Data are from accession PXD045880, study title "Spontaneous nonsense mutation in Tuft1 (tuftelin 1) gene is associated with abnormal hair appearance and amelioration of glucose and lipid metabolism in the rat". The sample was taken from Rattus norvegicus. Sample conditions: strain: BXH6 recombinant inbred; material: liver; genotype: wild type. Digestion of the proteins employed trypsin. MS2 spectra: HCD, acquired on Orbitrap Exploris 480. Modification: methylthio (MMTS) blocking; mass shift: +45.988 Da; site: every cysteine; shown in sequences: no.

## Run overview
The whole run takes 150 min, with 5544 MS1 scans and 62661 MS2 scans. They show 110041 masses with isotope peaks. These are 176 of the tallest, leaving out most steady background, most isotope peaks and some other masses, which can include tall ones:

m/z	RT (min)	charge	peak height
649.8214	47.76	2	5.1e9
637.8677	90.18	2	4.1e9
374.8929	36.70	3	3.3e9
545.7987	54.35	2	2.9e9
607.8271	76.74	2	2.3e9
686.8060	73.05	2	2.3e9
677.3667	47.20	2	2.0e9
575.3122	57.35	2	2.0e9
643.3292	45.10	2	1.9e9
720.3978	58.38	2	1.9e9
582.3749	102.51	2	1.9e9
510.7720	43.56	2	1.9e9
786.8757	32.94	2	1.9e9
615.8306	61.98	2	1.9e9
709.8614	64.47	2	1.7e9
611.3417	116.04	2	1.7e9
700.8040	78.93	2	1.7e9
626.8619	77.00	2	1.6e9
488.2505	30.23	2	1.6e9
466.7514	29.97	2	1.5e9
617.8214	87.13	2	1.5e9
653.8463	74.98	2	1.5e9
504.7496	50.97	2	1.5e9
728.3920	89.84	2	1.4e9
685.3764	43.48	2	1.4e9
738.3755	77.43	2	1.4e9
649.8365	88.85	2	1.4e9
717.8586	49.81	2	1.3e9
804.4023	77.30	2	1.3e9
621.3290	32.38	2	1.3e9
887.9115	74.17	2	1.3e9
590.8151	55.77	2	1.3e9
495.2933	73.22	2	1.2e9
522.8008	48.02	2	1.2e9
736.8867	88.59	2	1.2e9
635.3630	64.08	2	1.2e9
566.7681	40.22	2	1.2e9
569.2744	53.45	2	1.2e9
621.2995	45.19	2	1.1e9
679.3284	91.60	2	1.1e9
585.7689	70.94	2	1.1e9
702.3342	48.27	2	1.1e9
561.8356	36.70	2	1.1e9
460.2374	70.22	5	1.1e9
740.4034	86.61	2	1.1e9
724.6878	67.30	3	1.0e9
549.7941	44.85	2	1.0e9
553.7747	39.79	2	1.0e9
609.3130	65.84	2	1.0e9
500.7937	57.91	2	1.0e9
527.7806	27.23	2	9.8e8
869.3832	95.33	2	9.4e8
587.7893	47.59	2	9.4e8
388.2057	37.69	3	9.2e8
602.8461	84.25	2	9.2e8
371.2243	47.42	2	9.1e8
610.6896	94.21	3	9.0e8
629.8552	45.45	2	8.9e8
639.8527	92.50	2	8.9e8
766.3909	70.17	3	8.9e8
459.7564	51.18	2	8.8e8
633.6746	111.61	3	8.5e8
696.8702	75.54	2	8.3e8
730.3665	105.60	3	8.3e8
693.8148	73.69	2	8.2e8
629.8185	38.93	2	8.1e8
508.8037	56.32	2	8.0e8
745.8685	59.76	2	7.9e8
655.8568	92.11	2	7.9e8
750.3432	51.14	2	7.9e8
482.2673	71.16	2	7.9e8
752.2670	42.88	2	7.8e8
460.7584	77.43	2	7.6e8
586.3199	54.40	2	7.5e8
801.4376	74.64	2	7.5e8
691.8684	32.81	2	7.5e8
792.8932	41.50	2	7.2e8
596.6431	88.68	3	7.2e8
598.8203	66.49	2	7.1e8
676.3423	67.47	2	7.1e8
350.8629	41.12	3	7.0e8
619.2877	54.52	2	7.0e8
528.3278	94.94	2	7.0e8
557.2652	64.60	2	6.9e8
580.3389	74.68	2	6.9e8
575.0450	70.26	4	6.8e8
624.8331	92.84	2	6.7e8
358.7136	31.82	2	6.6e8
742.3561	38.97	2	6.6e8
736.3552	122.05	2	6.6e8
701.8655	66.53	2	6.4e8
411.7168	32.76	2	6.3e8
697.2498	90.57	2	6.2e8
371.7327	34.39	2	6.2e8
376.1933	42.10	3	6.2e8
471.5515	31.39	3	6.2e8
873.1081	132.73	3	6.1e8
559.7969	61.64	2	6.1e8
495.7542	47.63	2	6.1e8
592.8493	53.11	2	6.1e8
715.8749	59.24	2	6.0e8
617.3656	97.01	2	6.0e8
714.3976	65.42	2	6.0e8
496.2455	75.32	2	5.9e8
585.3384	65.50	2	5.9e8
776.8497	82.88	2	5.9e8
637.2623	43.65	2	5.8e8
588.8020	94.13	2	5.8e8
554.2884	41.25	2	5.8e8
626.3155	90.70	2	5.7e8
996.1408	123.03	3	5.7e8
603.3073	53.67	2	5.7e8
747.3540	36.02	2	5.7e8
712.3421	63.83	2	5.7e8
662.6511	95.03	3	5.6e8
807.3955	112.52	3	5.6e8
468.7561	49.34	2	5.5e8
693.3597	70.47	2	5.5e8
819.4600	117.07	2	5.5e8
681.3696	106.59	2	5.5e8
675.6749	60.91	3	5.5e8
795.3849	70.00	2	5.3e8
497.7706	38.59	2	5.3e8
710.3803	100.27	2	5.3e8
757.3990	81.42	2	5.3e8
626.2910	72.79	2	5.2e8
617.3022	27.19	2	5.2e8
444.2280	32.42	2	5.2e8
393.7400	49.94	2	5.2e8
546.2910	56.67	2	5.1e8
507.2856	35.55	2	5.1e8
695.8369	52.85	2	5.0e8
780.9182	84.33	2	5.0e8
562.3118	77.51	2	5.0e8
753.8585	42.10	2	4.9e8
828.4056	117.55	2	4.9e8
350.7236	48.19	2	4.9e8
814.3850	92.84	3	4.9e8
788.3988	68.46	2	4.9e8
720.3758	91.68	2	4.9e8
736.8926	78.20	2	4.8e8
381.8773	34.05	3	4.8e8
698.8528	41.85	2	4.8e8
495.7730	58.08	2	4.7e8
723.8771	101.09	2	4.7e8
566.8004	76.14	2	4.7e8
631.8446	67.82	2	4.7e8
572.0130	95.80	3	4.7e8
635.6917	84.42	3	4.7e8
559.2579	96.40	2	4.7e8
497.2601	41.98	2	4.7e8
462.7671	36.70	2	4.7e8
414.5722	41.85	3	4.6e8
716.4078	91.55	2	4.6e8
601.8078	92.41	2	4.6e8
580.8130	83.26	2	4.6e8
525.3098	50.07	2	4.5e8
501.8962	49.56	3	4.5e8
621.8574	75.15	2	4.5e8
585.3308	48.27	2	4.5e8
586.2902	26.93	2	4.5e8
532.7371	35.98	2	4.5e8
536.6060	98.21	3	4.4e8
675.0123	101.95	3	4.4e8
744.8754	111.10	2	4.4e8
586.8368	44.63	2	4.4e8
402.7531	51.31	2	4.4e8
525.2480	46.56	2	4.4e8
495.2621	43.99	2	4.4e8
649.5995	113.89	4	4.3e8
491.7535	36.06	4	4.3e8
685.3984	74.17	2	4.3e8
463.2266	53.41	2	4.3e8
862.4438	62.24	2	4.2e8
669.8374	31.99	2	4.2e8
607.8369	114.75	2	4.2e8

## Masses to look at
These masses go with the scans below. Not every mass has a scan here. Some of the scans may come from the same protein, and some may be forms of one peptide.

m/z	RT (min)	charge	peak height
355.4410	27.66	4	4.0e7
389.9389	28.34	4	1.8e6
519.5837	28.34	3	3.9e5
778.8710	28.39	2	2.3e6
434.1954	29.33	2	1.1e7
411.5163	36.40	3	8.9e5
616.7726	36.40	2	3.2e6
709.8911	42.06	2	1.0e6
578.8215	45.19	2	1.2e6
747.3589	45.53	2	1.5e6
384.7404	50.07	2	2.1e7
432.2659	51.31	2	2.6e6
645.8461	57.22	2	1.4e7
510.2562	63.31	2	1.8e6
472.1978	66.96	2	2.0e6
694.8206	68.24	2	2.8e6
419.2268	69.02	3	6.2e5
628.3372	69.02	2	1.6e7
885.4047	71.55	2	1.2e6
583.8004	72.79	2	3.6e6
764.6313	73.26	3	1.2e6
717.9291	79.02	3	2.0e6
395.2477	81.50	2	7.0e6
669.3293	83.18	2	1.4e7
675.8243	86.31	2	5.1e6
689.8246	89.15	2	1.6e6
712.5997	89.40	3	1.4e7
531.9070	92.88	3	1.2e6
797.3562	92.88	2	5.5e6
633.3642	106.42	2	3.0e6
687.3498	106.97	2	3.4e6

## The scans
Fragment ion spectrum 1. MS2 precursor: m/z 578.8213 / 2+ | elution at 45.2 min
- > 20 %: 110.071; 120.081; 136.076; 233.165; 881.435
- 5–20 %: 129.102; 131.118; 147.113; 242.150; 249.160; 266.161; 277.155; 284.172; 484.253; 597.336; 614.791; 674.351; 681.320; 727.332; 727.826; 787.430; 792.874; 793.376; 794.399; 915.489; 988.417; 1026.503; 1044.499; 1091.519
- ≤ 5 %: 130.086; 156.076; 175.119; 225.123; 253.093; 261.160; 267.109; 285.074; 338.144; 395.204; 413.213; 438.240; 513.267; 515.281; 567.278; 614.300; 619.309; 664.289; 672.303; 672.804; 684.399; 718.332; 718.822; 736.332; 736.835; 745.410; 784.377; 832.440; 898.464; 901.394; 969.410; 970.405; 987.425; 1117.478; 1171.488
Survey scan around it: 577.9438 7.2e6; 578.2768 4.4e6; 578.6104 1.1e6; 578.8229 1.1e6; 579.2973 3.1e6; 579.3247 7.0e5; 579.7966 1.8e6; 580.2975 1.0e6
Ion assignments: [(175.119, "y1"), (674.351, "y5"), (787.430, "y6"), (915.489, "y7"), (242.150, "b2"), (898.464, "y7-NH3"), (513.267, "y8-H2O^2+"), (225.123, "b2-NH3")]
Sequence: LQQLEEQLR
Confidence in the match: probable, 90%

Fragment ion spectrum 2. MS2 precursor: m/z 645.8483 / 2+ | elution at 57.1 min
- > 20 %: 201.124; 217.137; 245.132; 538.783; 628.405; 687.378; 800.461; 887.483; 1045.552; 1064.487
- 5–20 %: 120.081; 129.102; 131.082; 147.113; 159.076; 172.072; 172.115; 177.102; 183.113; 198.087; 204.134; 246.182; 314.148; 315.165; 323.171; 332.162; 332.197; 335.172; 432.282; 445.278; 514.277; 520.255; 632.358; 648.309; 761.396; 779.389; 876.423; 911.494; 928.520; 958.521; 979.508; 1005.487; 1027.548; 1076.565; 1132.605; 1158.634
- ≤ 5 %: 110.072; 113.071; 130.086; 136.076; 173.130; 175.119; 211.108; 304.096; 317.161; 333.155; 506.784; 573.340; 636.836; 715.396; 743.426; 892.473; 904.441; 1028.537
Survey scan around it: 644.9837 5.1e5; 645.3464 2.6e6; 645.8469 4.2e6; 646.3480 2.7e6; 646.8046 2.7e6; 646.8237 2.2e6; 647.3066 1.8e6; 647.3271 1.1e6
Ion assignments: [(147.113, "y1"), (204.134, "y2"), (332.197, "y3"), (445.278, "y4"), (573.340, "y5"), (687.378, "y6"), (800.461, "y7"), (928.520, "y8"), (1132.605, "y10"), (159.076, "b2"), (129.102, "y1-H2O"), (130.086, "y1-NH3"), (315.165, "y3-NH3"), (911.494, "y8-NH3"), (198.087, "b3-H2O"), (131.082, "a2"), (636.836, "precursor-H2O^2+"), (333.155, "GFQ internal"), (120.081, "imm. F")]
Sequence: GTGFQLNQLQGK
Confidence in the match: secure, 99%

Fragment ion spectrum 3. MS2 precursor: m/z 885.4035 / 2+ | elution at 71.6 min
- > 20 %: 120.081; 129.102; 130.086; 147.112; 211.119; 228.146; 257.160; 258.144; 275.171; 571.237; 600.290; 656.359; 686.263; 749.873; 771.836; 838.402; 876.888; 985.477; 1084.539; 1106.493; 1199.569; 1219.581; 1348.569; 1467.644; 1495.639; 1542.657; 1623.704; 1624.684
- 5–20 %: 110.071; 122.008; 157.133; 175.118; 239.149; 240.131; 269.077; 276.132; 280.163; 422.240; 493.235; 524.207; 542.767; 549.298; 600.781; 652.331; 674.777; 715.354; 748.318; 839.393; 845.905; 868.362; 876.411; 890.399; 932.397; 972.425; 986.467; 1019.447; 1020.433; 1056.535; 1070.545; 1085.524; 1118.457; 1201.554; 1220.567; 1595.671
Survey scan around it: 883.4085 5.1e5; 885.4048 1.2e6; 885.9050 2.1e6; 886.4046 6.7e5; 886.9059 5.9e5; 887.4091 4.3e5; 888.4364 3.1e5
Ion assignments: [(147.112, "y1"), (275.171, "y2"), (422.240, "y3"), (571.237, "y4"), (686.263, "y5"), (932.397, "y7"), (1118.457, "y9"), (1542.657, "y13"), (771.836, "y13^2+"), (228.146, "b2"), (652.331, "b6"), (838.402, "b8"), (985.477, "b9"), (493.235, "b9^2+"), (1084.539, "b10"), (542.767, "b10^2+"), (1199.569, "b11"), (600.290, "b11^2+"), (1348.569, "b12"), (674.777, "b12^2+"), (1495.639, "b13"), (748.318, "b13^2+"), (1623.704, "b14"), (129.102, "y1-H2O"), (130.086, "y1-NH3"), (257.160, "y2-H2O"), (258.144, "y2-NH3"), (211.119, "b2-NH3"), (1467.644, "a13"), (876.411, "precursor-H2O^2+"), (876.888, "precursor-NH3^2+"), (276.132, "FQ internal"), (120.081, "imm. F")]
Sequence: ARPPTEGEFVDCFQK
Confidence in the match: secure, 99%

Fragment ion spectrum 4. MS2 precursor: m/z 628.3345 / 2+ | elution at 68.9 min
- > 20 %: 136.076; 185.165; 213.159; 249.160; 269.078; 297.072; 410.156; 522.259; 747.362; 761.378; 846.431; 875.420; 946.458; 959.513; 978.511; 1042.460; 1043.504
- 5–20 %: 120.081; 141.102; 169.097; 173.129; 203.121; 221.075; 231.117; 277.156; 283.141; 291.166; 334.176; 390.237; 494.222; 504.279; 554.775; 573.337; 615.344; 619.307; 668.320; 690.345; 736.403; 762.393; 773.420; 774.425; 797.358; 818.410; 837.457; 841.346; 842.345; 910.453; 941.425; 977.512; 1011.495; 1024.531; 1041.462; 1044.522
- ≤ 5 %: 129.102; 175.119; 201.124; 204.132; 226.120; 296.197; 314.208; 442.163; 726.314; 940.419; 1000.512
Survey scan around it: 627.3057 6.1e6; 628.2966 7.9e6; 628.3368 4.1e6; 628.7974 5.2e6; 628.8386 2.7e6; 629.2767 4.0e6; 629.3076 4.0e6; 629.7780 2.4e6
Ion assignments: [(175.119, "y1"), (494.222, "y4"), (761.378, "y7"), (875.420, "y9"), (946.458, "y10"), (1043.504, "y11"), (522.259, "y11^2+"), (213.159, "b2"), (185.165, "a2"), (226.120, "PAG internal"), (283.141, "PAGG internal")]
Sequence: VLPAGGPAVACVR
Confidence in the match: secure, 99%
Another precursor seems to contribute: CFIVGADNVGSK [z=2] - y3 291.166, b2 297.072, y4 390.237, b3 410.156, y5 504.279, y6 619.307, y7 690.345, y8 747.362, y9 846.431, y10 959.513

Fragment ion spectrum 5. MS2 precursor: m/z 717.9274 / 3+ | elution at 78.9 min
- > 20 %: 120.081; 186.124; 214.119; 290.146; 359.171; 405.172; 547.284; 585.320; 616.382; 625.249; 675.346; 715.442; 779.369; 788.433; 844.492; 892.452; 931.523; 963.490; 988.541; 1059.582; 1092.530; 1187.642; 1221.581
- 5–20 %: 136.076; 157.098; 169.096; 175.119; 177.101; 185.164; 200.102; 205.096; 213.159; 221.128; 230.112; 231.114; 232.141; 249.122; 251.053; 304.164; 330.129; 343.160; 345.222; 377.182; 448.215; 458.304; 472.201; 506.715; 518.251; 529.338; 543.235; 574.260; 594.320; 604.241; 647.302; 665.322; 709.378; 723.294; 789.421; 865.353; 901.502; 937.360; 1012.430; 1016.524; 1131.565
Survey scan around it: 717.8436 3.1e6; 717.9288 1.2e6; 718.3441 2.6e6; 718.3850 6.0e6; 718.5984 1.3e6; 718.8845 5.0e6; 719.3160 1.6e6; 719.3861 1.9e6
Ion assignments: [(175.119, "y1"), (290.146, "y2"), (865.353, "y7"), (1012.430, "y8"), (506.715, "y8^2+"), (723.294, "y13^2+"), (937.360, "y17^2+"), (625.249, "y17^3+"), (251.053, "a2"), (120.081, "imm. F")]
Sequence: ECPSDECGAGVFM[Oxidation]GSHFDR
Confidence in the match: probable, 90%

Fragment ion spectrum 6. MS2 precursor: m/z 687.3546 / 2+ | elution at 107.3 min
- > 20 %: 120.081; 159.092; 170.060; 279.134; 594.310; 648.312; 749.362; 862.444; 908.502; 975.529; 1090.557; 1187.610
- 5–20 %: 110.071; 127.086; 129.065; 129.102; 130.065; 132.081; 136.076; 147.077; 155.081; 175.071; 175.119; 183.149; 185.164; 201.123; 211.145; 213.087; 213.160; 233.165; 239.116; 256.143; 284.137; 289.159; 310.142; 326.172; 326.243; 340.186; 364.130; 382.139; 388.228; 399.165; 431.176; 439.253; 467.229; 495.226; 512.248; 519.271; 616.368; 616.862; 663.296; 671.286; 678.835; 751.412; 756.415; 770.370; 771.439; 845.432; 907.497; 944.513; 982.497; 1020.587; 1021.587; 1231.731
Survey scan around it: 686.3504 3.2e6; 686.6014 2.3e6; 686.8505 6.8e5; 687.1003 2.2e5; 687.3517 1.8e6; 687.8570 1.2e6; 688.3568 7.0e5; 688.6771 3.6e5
Ion assignments: [(175.119, "y1"), (289.159, "y2"), (388.228, "y3"), (519.271, "y4"), (648.312, "y5"), (749.362, "y6"), (862.444, "y7"), (975.529, "y8"), (1090.557, "y9"), (1187.610, "y10"), (594.310, "y10^2+"), (284.137, "b2"), (399.165, "b3"), (512.248, "b4"), (256.143, "a2"), (678.835, "precursor-NH3^2+"), (213.087, "PD internal"), (326.172, "PDL internal"), (439.253, "PDLL internal"), (159.092, "imm. W")]
Sequence: WPDLLTEMVNR
Confidence in the match: probable, 90%

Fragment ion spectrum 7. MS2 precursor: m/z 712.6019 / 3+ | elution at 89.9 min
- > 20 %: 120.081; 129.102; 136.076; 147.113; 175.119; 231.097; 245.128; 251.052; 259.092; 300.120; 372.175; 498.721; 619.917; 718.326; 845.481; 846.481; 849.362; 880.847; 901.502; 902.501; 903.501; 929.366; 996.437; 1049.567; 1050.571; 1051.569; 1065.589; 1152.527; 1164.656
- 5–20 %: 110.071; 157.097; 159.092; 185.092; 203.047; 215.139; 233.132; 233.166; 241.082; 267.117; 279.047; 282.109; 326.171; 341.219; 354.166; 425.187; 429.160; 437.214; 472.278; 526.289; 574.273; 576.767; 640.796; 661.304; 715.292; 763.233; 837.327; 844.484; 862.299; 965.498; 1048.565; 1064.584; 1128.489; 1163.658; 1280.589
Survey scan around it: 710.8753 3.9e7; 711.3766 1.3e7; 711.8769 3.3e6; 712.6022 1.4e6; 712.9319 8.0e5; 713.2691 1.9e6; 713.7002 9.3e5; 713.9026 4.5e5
Relative to scan 5, the neutral mass is about 15.98 Da lighter. Shared peaks include that scan's y1. Moved by the same mass, divided by the ion's charge: scan 5's y7 to 849.362, y8 to 996.437, y8^2+ to 498.721, y13^2+ to 715.292, y17^2+ to 929.366.
Ion assignments: [(175.119, "y1"), (437.214, "y3"), (574.273, "y4"), (661.304, "y5"), (718.326, "y6"), (849.362, "y7"), (425.187, "y7^2+"), (996.437, "y8"), (498.721, "y8^2+"), (1152.527, "y10"), (576.767, "y10^2+"), (1280.589, "y12"), (640.796, "y12^2+"), (715.292, "y13^2+"), (837.327, "y15^2+"), (880.847, "y16^2+"), (929.366, "y17^2+"), (619.917, "y17^3+"), (279.047, "b2"), (251.052, "a2"), (282.109, "PSD-H2O internal"), (300.120, "PSD internal"), (429.160, "PSDE internal"), (110.071, "imm. H"), (120.081, "imm. F")]
Sequence: ECPSDECGAGVFMGSHFDR
Confidence in the match: secure, 99%

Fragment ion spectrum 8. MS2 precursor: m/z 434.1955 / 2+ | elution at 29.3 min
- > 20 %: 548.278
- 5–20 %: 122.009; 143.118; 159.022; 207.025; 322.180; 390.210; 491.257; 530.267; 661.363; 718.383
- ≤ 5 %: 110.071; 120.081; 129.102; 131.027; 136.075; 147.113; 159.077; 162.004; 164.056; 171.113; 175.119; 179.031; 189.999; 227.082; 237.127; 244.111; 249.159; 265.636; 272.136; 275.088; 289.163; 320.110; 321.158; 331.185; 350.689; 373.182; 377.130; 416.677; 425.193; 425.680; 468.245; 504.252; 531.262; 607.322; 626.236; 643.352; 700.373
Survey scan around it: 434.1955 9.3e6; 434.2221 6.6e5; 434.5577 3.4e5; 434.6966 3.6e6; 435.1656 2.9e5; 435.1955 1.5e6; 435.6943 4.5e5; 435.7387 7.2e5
Ion assignments: [(175.119, "y1"), (289.163, "y2"), (390.210, "y3"), (491.257, "y4"), (548.278, "y5"), (661.363, "y6"), (331.185, "y6^2+"), (718.383, "y7"), (207.025, "b2"), (320.110, "b3"), (377.130, "b4"), (272.136, "y2-NH3"), (373.182, "y3-NH3"), (237.127, "y4-H2O^2+"), (530.267, "y5-H2O"), (265.636, "y5-H2O^2+"), (643.352, "y6-H2O"), (322.180, "y6-H2O^2+"), (700.373, "y7-H2O"), (350.689, "y7-H2O^2+"), (122.009, "a1"), (179.031, "a2"), (425.193, "precursor-H2O^2+"), (425.680, "precursor-NH3^2+"), (143.118, "GL-CO internal"), (159.077, "GT internal"), (171.113, "GL internal")]
Sequence: CGLGTTNR
Confidence in the match: secure, 99%

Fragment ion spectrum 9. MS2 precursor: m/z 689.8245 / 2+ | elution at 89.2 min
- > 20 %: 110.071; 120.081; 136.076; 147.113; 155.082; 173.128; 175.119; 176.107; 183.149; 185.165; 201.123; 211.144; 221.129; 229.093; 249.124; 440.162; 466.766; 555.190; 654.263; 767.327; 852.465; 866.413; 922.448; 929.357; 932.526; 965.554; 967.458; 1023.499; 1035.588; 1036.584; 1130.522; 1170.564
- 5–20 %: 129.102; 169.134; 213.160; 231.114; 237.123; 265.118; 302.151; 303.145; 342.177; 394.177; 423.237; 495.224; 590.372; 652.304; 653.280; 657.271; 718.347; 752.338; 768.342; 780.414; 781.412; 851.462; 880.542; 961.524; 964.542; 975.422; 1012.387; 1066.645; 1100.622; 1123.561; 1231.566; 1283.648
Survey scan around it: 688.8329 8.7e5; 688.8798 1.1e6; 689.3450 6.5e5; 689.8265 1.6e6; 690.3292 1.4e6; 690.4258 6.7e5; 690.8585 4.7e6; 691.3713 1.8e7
Ion assignments: [(147.113, "y1"), (440.162, "y4"), (555.190, "y5"), (654.263, "y6"), (866.413, "y8"), (967.458, "y9"), (1130.522, "y10"), (1231.566, "y11"), (249.124, "b2"), (129.102, "y1-H2O"), (231.114, "b2-H2O"), (394.177, "b3-H2O"), (495.224, "b4-H2O"), (221.129, "a2"), (120.081, "imm. F"), (136.076, "imm. Y")]
Sequence: FTYTVLVDGCSK
Confidence in the match: secure, 99%

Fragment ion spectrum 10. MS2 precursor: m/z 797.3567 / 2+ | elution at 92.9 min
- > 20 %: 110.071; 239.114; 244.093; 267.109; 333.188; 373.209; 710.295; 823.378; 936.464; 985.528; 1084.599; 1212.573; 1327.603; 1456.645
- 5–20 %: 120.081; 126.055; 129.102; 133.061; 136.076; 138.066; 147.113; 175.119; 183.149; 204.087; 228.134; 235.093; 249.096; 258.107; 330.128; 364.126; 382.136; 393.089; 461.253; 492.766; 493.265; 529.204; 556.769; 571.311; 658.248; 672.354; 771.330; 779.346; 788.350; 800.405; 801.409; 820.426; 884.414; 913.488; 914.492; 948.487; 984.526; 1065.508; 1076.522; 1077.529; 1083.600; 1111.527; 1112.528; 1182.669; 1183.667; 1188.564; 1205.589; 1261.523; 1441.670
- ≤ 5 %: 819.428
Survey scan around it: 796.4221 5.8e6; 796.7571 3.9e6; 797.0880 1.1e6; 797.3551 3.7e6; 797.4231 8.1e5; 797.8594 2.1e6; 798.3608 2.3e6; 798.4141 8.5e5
Ion assignments: [(175.119, "y1"), (333.188, "y3"), (710.295, "y6"), (823.378, "y7"), (936.464, "y8"), (1065.508, "y9"), (1212.573, "y10"), (1327.603, "y11"), (1456.645, "y12"), (267.109, "b2"), (382.136, "b3"), (529.204, "b4"), (658.248, "b5"), (771.330, "b6"), (884.414, "b7"), (1261.523, "b10"), (249.096, "b2-H2O"), (364.126, "b3-H2O"), (239.114, "a2"), (788.350, "precursor-H2O^2+"), (110.071, "imm. H"), (120.081, "imm. F")]
Sequence: HEDFELLCLDGTR
Confidence in the match: secure, 99%

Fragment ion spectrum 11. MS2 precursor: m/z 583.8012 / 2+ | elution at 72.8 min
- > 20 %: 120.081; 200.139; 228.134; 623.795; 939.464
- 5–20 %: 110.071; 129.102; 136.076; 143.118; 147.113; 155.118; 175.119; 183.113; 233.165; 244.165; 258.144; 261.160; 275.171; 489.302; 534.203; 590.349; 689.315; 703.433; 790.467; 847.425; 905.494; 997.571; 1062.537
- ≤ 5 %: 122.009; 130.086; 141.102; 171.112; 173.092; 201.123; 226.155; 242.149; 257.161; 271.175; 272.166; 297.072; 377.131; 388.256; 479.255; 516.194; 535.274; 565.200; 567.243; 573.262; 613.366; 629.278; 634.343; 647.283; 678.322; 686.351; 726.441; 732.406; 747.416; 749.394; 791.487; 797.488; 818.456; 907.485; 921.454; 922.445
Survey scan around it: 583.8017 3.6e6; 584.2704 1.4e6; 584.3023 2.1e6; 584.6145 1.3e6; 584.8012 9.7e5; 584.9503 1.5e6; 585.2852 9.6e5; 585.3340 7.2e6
Ion assignments: [(147.113, "y1"), (275.171, "y2"), (388.256, "y3"), (489.302, "y4"), (590.349, "y5"), (703.433, "y6"), (790.467, "y7"), (939.464, "y8"), (228.134, "b2"), (377.131, "b3"), (129.102, "y1-H2O"), (130.086, "y1-NH3"), (257.161, "y2-H2O"), (258.144, "y2-NH3"), (921.454, "y8-H2O"), (922.445, "y8-NH3"), (200.139, "a2"), (183.113, "SL-H2O internal"), (201.123, "SL internal"), (242.149, "IQ internal")]
Sequence: NICSLTTIQK
Confidence in the match: secure, 99%
Another precursor seems to contribute: FLSAIVSSVDK [z=2] - b2 261.160, y5 535.274, y6 634.343, y8 818.456, y9 905.494

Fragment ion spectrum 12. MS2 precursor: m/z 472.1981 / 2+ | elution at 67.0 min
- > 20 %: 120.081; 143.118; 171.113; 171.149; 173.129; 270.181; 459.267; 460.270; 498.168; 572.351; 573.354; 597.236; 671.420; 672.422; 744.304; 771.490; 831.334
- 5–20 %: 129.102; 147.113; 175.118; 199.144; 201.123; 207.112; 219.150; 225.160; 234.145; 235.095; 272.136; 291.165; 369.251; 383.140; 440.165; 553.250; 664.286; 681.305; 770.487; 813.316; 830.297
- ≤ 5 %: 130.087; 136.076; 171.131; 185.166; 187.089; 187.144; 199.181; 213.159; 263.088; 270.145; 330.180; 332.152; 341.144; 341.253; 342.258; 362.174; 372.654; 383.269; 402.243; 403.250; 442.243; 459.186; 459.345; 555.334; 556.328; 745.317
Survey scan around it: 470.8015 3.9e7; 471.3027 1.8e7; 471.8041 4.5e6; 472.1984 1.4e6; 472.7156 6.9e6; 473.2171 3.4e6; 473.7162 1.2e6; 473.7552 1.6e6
Ion assignments: [(147.113, "y1"), (291.165, "y3"), (440.165, "y4"), (553.250, "y5"), (681.305, "y6"), (830.297, "y7"), (263.088, "b2"), (129.102, "y1-H2O"), (130.087, "y1-NH3"), (664.286, "y6-NH3"), (332.152, "y6-H2O^2+"), (235.095, "a2")]
Sequence: LCQLCSGK
Confidence in the match: probable, 90%
Another precursor seems to contribute: GIVVLGINR [z=2] - b2 171.113, y1 175.118, b3 270.181, b4 369.251, y3 402.243, y4 459.267, y5 572.351, y6 671.420, y7 770.487

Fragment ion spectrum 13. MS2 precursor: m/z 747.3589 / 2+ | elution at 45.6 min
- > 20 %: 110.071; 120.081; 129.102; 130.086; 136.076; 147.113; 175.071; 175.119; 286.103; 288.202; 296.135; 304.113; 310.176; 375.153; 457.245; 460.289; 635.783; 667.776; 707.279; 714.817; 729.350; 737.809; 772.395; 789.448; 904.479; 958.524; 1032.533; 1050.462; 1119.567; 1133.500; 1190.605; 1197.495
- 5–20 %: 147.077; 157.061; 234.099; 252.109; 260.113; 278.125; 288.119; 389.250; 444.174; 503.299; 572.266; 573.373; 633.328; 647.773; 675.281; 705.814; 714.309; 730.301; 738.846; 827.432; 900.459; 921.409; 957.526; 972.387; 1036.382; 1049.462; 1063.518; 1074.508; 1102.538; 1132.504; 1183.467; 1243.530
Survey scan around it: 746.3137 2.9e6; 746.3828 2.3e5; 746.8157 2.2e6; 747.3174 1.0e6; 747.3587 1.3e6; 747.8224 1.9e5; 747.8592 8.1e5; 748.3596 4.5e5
Ion assignments: [(175.119, "y1"), (288.202, "y2"), (389.250, "y3"), (460.289, "y4"), (573.373, "y5"), (789.448, "y7"), (904.479, "y8"), (1032.533, "y9"), (1119.567, "y10"), (1190.605, "y11"), (175.071, "b2"), (304.113, "b3"), (375.153, "b4"), (1102.538, "y10-NH3"), (157.061, "b2-H2O"), (286.103, "b3-H2O"), (444.174, "b5-H2O"), (147.077, "a2"), (738.846, "precursor-NH3^2+"), (288.119, "SEA internal")]
Sequence: SSEASQDSELATLR
Confidence in the match: secure, 99%

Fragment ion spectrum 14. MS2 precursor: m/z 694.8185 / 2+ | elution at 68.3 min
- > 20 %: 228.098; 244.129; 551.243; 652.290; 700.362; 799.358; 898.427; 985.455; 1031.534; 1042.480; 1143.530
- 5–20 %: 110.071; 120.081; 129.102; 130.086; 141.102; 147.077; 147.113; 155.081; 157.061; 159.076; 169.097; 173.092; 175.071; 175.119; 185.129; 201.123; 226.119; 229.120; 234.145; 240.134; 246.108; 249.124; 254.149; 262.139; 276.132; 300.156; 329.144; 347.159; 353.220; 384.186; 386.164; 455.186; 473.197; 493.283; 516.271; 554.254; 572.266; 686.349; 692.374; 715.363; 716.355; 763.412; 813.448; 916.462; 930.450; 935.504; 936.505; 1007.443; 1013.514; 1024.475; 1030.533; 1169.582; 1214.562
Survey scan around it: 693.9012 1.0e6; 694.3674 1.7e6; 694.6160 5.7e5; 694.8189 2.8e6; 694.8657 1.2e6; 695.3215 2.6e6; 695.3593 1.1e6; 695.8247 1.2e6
Ion assignments: [(175.119, "y1"), (551.243, "y5"), (652.290, "y6"), (799.358, "y7"), (898.427, "y8"), (985.455, "y9"), (1042.480, "y10"), (1143.530, "y11"), (572.266, "y11^2+"), (1214.562, "y12"), (175.071, "b2"), (246.108, "b3"), (347.159, "b4"), (1024.475, "y10-H2O"), (157.061, "b2-H2O"), (228.098, "b3-H2O"), (329.144, "b4-H2O"), (386.164, "b5-H2O"), (473.197, "b6-H2O"), (147.077, "a2"), (155.081, "AT-H2O internal"), (159.076, "SA internal"), (173.092, "AT internal"), (226.119, "GSV-H2O internal"), (244.129, "GSV internal"), (249.124, "FT internal"), (120.081, "imm. F")]
Sequence: SSATGSVFTGCAVR
Confidence in the match: secure, 99%

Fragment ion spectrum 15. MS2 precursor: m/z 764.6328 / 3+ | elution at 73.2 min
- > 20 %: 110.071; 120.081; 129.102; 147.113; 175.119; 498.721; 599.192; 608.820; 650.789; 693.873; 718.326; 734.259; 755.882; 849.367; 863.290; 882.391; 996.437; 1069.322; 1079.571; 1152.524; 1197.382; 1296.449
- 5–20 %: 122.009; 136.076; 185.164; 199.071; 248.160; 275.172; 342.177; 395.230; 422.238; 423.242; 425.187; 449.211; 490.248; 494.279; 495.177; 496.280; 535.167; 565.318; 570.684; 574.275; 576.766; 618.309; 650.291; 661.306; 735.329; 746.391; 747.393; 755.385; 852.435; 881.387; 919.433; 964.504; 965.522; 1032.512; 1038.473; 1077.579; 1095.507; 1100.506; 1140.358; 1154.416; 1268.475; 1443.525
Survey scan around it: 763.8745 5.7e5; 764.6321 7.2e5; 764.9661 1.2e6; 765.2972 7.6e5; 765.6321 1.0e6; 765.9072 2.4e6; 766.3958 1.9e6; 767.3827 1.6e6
Compared with scan 7, this peptide measures about 156.09 Da heavier. Recurring here: scan 7's y5, y6, y7, y7^2+, y8, y8^2+, y10 and y10^2+.
Ion assignments: [(175.119, "y1"), (574.275, "y4"), (661.306, "y5"), (718.326, "y6"), (849.367, "y7"), (425.187, "y7^2+"), (996.437, "y8"), (498.721, "y8^2+"), (1095.507, "y9"), (1152.524, "y10"), (576.766, "y10^2+"), (734.259, "b6"), (1069.322, "b9"), (535.167, "b9^2+"), (1140.358, "b10"), (570.684, "b10^2+"), (1197.382, "b11"), (599.192, "b11^2+"), (1296.449, "b12"), (1443.525, "b13"), (110.071, "imm. H"), (120.081, "imm. F")]
Sequence: RECPSDECGAGVFMGSHFDR
Confidence in the match: secure, 99%

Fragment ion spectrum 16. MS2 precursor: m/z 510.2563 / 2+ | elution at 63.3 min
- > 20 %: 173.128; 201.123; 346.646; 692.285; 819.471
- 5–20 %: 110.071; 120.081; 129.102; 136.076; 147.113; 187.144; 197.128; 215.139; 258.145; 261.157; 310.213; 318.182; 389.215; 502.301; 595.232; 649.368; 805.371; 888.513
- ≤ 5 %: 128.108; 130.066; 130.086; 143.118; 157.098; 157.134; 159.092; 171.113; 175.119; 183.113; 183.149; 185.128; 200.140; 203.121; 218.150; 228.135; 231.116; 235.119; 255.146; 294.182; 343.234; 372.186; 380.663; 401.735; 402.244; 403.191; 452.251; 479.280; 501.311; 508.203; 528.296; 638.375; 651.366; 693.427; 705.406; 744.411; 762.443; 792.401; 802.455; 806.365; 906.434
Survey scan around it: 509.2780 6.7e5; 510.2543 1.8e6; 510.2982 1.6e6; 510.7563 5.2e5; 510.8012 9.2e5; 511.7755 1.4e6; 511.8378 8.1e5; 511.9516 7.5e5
Ion assignments: [(175.119, "y1"), (508.203, "y4"), (595.232, "y5"), (692.285, "y6"), (346.646, "y6^2+"), (805.371, "y7"), (403.191, "y7^2+"), (215.139, "b2"), (255.146, "y2-NH3"), (197.128, "b2-H2O"), (310.213, "b3-H2O"), (187.144, "a2")]
Sequence: LTIPSSCPR
Confidence in the match: secure, 99%
Another precursor seems to contribute: TVGLFLQGGK [z=2] - y1 147.113, b2 201.123, b3 258.145, y3 261.157, y4 389.215, y5 502.301, y6 649.368, y8 819.471

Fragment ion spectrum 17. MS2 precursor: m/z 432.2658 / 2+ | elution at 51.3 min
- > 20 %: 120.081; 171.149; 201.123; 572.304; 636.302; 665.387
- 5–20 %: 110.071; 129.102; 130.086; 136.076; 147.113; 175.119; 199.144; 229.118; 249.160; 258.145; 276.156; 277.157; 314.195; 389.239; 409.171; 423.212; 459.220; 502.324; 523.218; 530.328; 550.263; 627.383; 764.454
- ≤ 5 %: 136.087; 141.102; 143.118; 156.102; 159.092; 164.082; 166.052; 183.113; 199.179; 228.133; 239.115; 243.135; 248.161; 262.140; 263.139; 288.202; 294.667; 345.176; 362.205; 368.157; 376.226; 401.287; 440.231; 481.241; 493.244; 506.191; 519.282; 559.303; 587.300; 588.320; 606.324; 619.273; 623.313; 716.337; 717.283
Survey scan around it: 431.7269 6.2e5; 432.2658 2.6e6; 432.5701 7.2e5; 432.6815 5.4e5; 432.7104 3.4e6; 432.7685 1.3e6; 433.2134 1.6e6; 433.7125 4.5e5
Ion assignments: [(147.113, "y1"), (276.156, "y2"), (389.239, "y3"), (502.324, "y4"), (665.387, "y5"), (764.454, "y6"), (199.144, "b2"), (362.205, "b3"), (129.102, "y1-H2O"), (130.086, "y1-NH3"), (258.145, "y2-H2O"), (171.149, "a2"), (376.226, "VYI internal"), (519.282, "YILE internal"), (136.076, "imm. Y")]
Sequence: VVYILEK
Confidence in the match: secure, 99%

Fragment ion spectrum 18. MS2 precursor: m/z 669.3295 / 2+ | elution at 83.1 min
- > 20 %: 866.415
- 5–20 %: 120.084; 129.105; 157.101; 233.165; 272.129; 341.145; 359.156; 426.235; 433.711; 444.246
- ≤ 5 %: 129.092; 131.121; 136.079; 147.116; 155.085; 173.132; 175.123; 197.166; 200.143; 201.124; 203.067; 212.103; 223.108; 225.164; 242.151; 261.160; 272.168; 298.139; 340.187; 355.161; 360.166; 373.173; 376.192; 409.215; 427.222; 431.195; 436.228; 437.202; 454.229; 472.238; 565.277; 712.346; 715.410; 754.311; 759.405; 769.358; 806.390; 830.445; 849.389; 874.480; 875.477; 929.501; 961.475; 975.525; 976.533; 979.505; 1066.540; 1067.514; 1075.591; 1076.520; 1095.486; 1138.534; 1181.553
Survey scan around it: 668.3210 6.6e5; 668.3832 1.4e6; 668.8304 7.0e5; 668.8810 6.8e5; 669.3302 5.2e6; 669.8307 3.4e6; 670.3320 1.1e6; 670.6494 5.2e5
Ion assignments: [(436.228, "y3"), (565.277, "y4"), (712.346, "y5"), (769.358, "y6"), (866.415, "y7"), (433.711, "y7^2+"), (979.505, "y8"), (1066.540, "y9"), (1181.553, "y10"), (272.129, "b3"), (359.156, "b4"), (472.238, "b5"), (849.389, "y7-NH3"), (961.475, "y8-H2O"), (341.145, "b4-H2O"), (454.229, "b5-H2O"), (444.246, "a5"), (201.124, "SI internal"), (203.067, "DS internal"), (431.195, "PGFE internal")]
Sequence: GVDSIPGFEFNR
Confidence in the match: secure, 99%

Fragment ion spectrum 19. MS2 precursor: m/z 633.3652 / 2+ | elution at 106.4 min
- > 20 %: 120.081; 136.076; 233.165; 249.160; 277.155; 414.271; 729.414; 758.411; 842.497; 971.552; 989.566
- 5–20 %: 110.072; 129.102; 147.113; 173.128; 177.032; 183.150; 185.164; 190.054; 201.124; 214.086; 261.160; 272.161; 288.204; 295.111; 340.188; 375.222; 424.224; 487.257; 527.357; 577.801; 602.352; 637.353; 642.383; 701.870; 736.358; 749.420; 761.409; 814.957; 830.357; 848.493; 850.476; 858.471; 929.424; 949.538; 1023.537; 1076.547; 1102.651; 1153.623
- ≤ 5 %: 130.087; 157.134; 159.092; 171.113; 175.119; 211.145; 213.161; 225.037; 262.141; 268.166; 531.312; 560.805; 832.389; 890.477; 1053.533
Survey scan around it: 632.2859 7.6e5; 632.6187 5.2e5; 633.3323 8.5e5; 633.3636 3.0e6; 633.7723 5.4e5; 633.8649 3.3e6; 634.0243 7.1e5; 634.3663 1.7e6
Ion assignments: [(147.113, "y1"), (414.271, "y4"), (527.357, "y5"), (642.383, "y6"), (729.414, "y7"), (842.497, "y8"), (989.566, "y9"), (1102.651, "y10"), (277.155, "b2"), (424.224, "b3"), (129.102, "y1-H2O"), (130.087, "y1-NH3"), (971.552, "y9-H2O"), (249.160, "a2"), (171.113, "GI internal"), (173.128, "LS-CO internal"), (183.150, "LP-CO internal"), (201.124, "LS internal"), (211.145, "LP internal"), (233.165, "LF-CO internal"), (261.160, "LF internal"), (268.166, "LPG internal"), (120.081, "imm. F"), (136.076, "imm. Y")]
Sequence: YLFLSDLPGIK
Confidence in the match: secure, 99%

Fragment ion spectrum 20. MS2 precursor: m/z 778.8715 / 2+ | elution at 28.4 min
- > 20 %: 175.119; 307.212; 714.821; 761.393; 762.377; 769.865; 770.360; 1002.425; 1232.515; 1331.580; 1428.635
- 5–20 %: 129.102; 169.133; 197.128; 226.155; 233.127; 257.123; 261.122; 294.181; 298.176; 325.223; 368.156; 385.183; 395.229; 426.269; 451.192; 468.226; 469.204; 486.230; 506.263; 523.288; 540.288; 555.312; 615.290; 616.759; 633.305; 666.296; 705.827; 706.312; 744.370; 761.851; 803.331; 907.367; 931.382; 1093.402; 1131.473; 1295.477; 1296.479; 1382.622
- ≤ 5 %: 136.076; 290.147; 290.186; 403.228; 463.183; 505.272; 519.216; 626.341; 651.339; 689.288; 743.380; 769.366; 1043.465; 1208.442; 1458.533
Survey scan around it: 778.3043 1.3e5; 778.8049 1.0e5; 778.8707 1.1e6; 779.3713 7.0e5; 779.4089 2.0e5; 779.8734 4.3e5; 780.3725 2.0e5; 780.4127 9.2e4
Ion assignments: [(175.119, "y1"), (290.147, "y2"), (403.228, "y3"), (540.288, "y4"), (689.288, "y5"), (803.331, "y6"), (931.382, "y7"), (1002.425, "y8"), (1131.473, "y9"), (1232.515, "y10"), (616.759, "y10^2+"), (1331.580, "y11"), (666.296, "y11^2+"), (1428.635, "y12"), (714.821, "y12^2+"), (226.155, "b2"), (325.223, "b3"), (426.269, "b4"), (555.312, "b5"), (626.341, "b6"), (1382.622, "b12"), (705.827, "y12-H2O^2+"), (706.312, "y12-NH3^2+"), (307.212, "b3-H2O"), (769.865, "precursor-H2O^2+"), (770.360, "precursor-NH3^2+"), (169.133, "PV-CO internal"), (197.128, "PV internal"), (298.176, "PVT internal")]
Sequence: KPVTEAQNCHLDR
Confidence in the match: secure, 99%

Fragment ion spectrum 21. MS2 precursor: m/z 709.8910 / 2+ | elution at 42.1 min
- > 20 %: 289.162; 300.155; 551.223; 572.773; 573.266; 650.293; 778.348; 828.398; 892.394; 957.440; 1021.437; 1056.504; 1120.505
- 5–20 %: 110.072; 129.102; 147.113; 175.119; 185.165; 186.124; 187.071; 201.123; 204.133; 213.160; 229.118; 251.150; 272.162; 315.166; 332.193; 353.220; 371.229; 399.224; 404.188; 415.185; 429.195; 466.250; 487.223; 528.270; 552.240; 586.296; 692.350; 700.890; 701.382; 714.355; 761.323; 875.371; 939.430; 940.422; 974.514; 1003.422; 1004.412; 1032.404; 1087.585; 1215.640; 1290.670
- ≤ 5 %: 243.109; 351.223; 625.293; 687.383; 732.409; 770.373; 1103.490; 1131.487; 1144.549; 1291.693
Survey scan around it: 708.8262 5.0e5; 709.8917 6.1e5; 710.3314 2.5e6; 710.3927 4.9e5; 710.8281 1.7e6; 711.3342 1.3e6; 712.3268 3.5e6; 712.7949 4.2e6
Relative to scan 2, the neutral mass is about 128.09 Da heavier. Shared peaks include that scan's y1, y2, y3 and y6.
Ion assignments: [(147.113, "y1"), (204.133, "y2"), (332.193, "y3"), (687.383, "y6"), (1290.670, "y12"), (186.124, "b2"), (732.409, "b7"), (974.514, "b9"), (1087.585, "b10"), (1215.640, "b11"), (129.102, "y1-H2O"), (315.166, "y3-NH3"), (700.890, "precursor-H2O^2+"), (701.382, "precursor-NH3^2+")]
Sequence: KGTGFQLNQLQGK
Confidence in the match: probable, 90%
Another precursor seems to contribute: ADIVENQVM[Oxidation]DNR [z=2] - y1 175.119, b2 187.071, y2 289.162, b3 300.155, b4 399.224, y3 404.188, b5 528.270, y4 551.223, y5 650.293, b7 770.373, y6 778.348, y7 892.394, y8 1021.437, y9 1120.505

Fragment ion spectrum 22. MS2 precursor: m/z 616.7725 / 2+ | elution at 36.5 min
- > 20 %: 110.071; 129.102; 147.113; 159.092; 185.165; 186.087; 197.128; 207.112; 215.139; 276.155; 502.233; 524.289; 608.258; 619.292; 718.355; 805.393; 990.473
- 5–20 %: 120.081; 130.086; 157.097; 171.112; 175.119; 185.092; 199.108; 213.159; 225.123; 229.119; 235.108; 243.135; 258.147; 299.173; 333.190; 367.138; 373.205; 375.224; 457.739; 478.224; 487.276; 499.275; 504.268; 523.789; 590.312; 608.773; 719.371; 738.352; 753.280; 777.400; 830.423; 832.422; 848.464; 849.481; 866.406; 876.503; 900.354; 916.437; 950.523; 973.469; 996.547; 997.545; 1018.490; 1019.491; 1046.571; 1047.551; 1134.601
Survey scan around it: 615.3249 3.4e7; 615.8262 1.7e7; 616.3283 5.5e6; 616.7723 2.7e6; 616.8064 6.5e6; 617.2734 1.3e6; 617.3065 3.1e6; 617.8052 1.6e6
Ion assignments: [(147.113, "y1"), (333.190, "y2"), (738.352, "y5"), (866.406, "y6"), (502.233, "y7^2+"), (367.138, "b3"), (753.280, "b6"), (900.354, "b7"), (129.102, "y1-H2O"), (130.086, "y1-NH3"), (608.258, "precursor-NH3^2+"), (110.071, "imm. H"), (120.081, "imm. F"), (159.092, "imm. W")]
Sequence: NDHQEEFWK
Confidence in the match: secure, 99%

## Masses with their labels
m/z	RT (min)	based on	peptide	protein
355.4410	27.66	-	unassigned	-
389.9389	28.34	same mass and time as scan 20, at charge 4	KPVTEAQNCHLDR	Inhca
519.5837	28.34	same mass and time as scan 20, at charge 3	KPVTEAQNCHLDR	Inhca
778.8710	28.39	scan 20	KPVTEAQNCHLDR	Inhca
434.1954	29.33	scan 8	CGLGTTNR	Pigr
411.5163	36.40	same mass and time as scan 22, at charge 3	NDHQEEFWK	Rnpep
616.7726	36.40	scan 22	NDHQEEFWK	Rnpep
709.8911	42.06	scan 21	KGTGFQLNQLQGK	Inhca
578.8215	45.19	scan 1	LQQLEEQLR	Angptl6
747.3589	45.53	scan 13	SSEASQDSELATLR	Angptl6
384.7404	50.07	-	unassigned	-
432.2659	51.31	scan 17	VVYILEK	Dis3l2
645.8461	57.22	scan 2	GTGFQLNQLQGK	Inhca
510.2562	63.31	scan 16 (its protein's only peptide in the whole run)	LTIPSSCPR	Map3k20 (rests on one peptide)
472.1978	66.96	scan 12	LCQLCSGK	Inhca
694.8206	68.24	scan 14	SSATGSVFTGCAVR	L3hypdh
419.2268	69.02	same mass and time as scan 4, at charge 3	VLPAGGPAVACVR	Inhca
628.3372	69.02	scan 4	VLPAGGPAVACVR	Inhca
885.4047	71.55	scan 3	ARPPTEGEFVDCFQK	Epidermal growth factor receptor kinase substrate 8-like protein 2 (A6HXU8)
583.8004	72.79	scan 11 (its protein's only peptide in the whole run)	NICSLTTIQK	Wipi2 (rests on one peptide)
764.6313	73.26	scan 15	RECPSDECGAGVFMGSHFDR	Rps27a
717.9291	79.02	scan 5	ECPSDECGAGVFM[Oxidation]GSHFDR	Rps27a
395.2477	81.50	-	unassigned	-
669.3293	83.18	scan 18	GVDSIPGFEFNR	Rnpep
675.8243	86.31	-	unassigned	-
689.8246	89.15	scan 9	FTYTVLVDGCSK	Col1a2
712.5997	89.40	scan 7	ECPSDECGAGVFMGSHFDR	Rps27a
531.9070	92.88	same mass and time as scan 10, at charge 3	HEDFELLCLDGTR	Inhca
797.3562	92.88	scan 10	HEDFELLCLDGTR	Inhca
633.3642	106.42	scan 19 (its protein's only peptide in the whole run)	YLFLSDLPGIK	Dmac2l (rests on one peptide)
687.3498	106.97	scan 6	WPDLLTEMVNR	Cse1l

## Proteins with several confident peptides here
- Scans 1 and 13: 2 peptides of Angiopoietin-like 6 (Angptl6, B2RYM1). These scans cover residues 45-58 and 145-153 of its 457 residues.
- Scans 2, 4, 10, 12, 20 and 21: 6 peptides of Inhibitor of carbonic anhydrase (Inhca, A0ABK0LXQ3). These scans cover residues 156-168, 230-242, 292-299 and 686-711 of its 808 residues.
- Scans 5, 7 and 15: 2 peptides of Ubiquitin-ribosomal protein eS31 fusion protein (Rps27a, P62982). These scans cover residues 119-138 of its 156 residues.
- Scans 18 and 22: 2 peptides of Aminopeptidase B (Rnpep, O09175). These scans cover residues 470-481 and 582-590 of its 650 residues.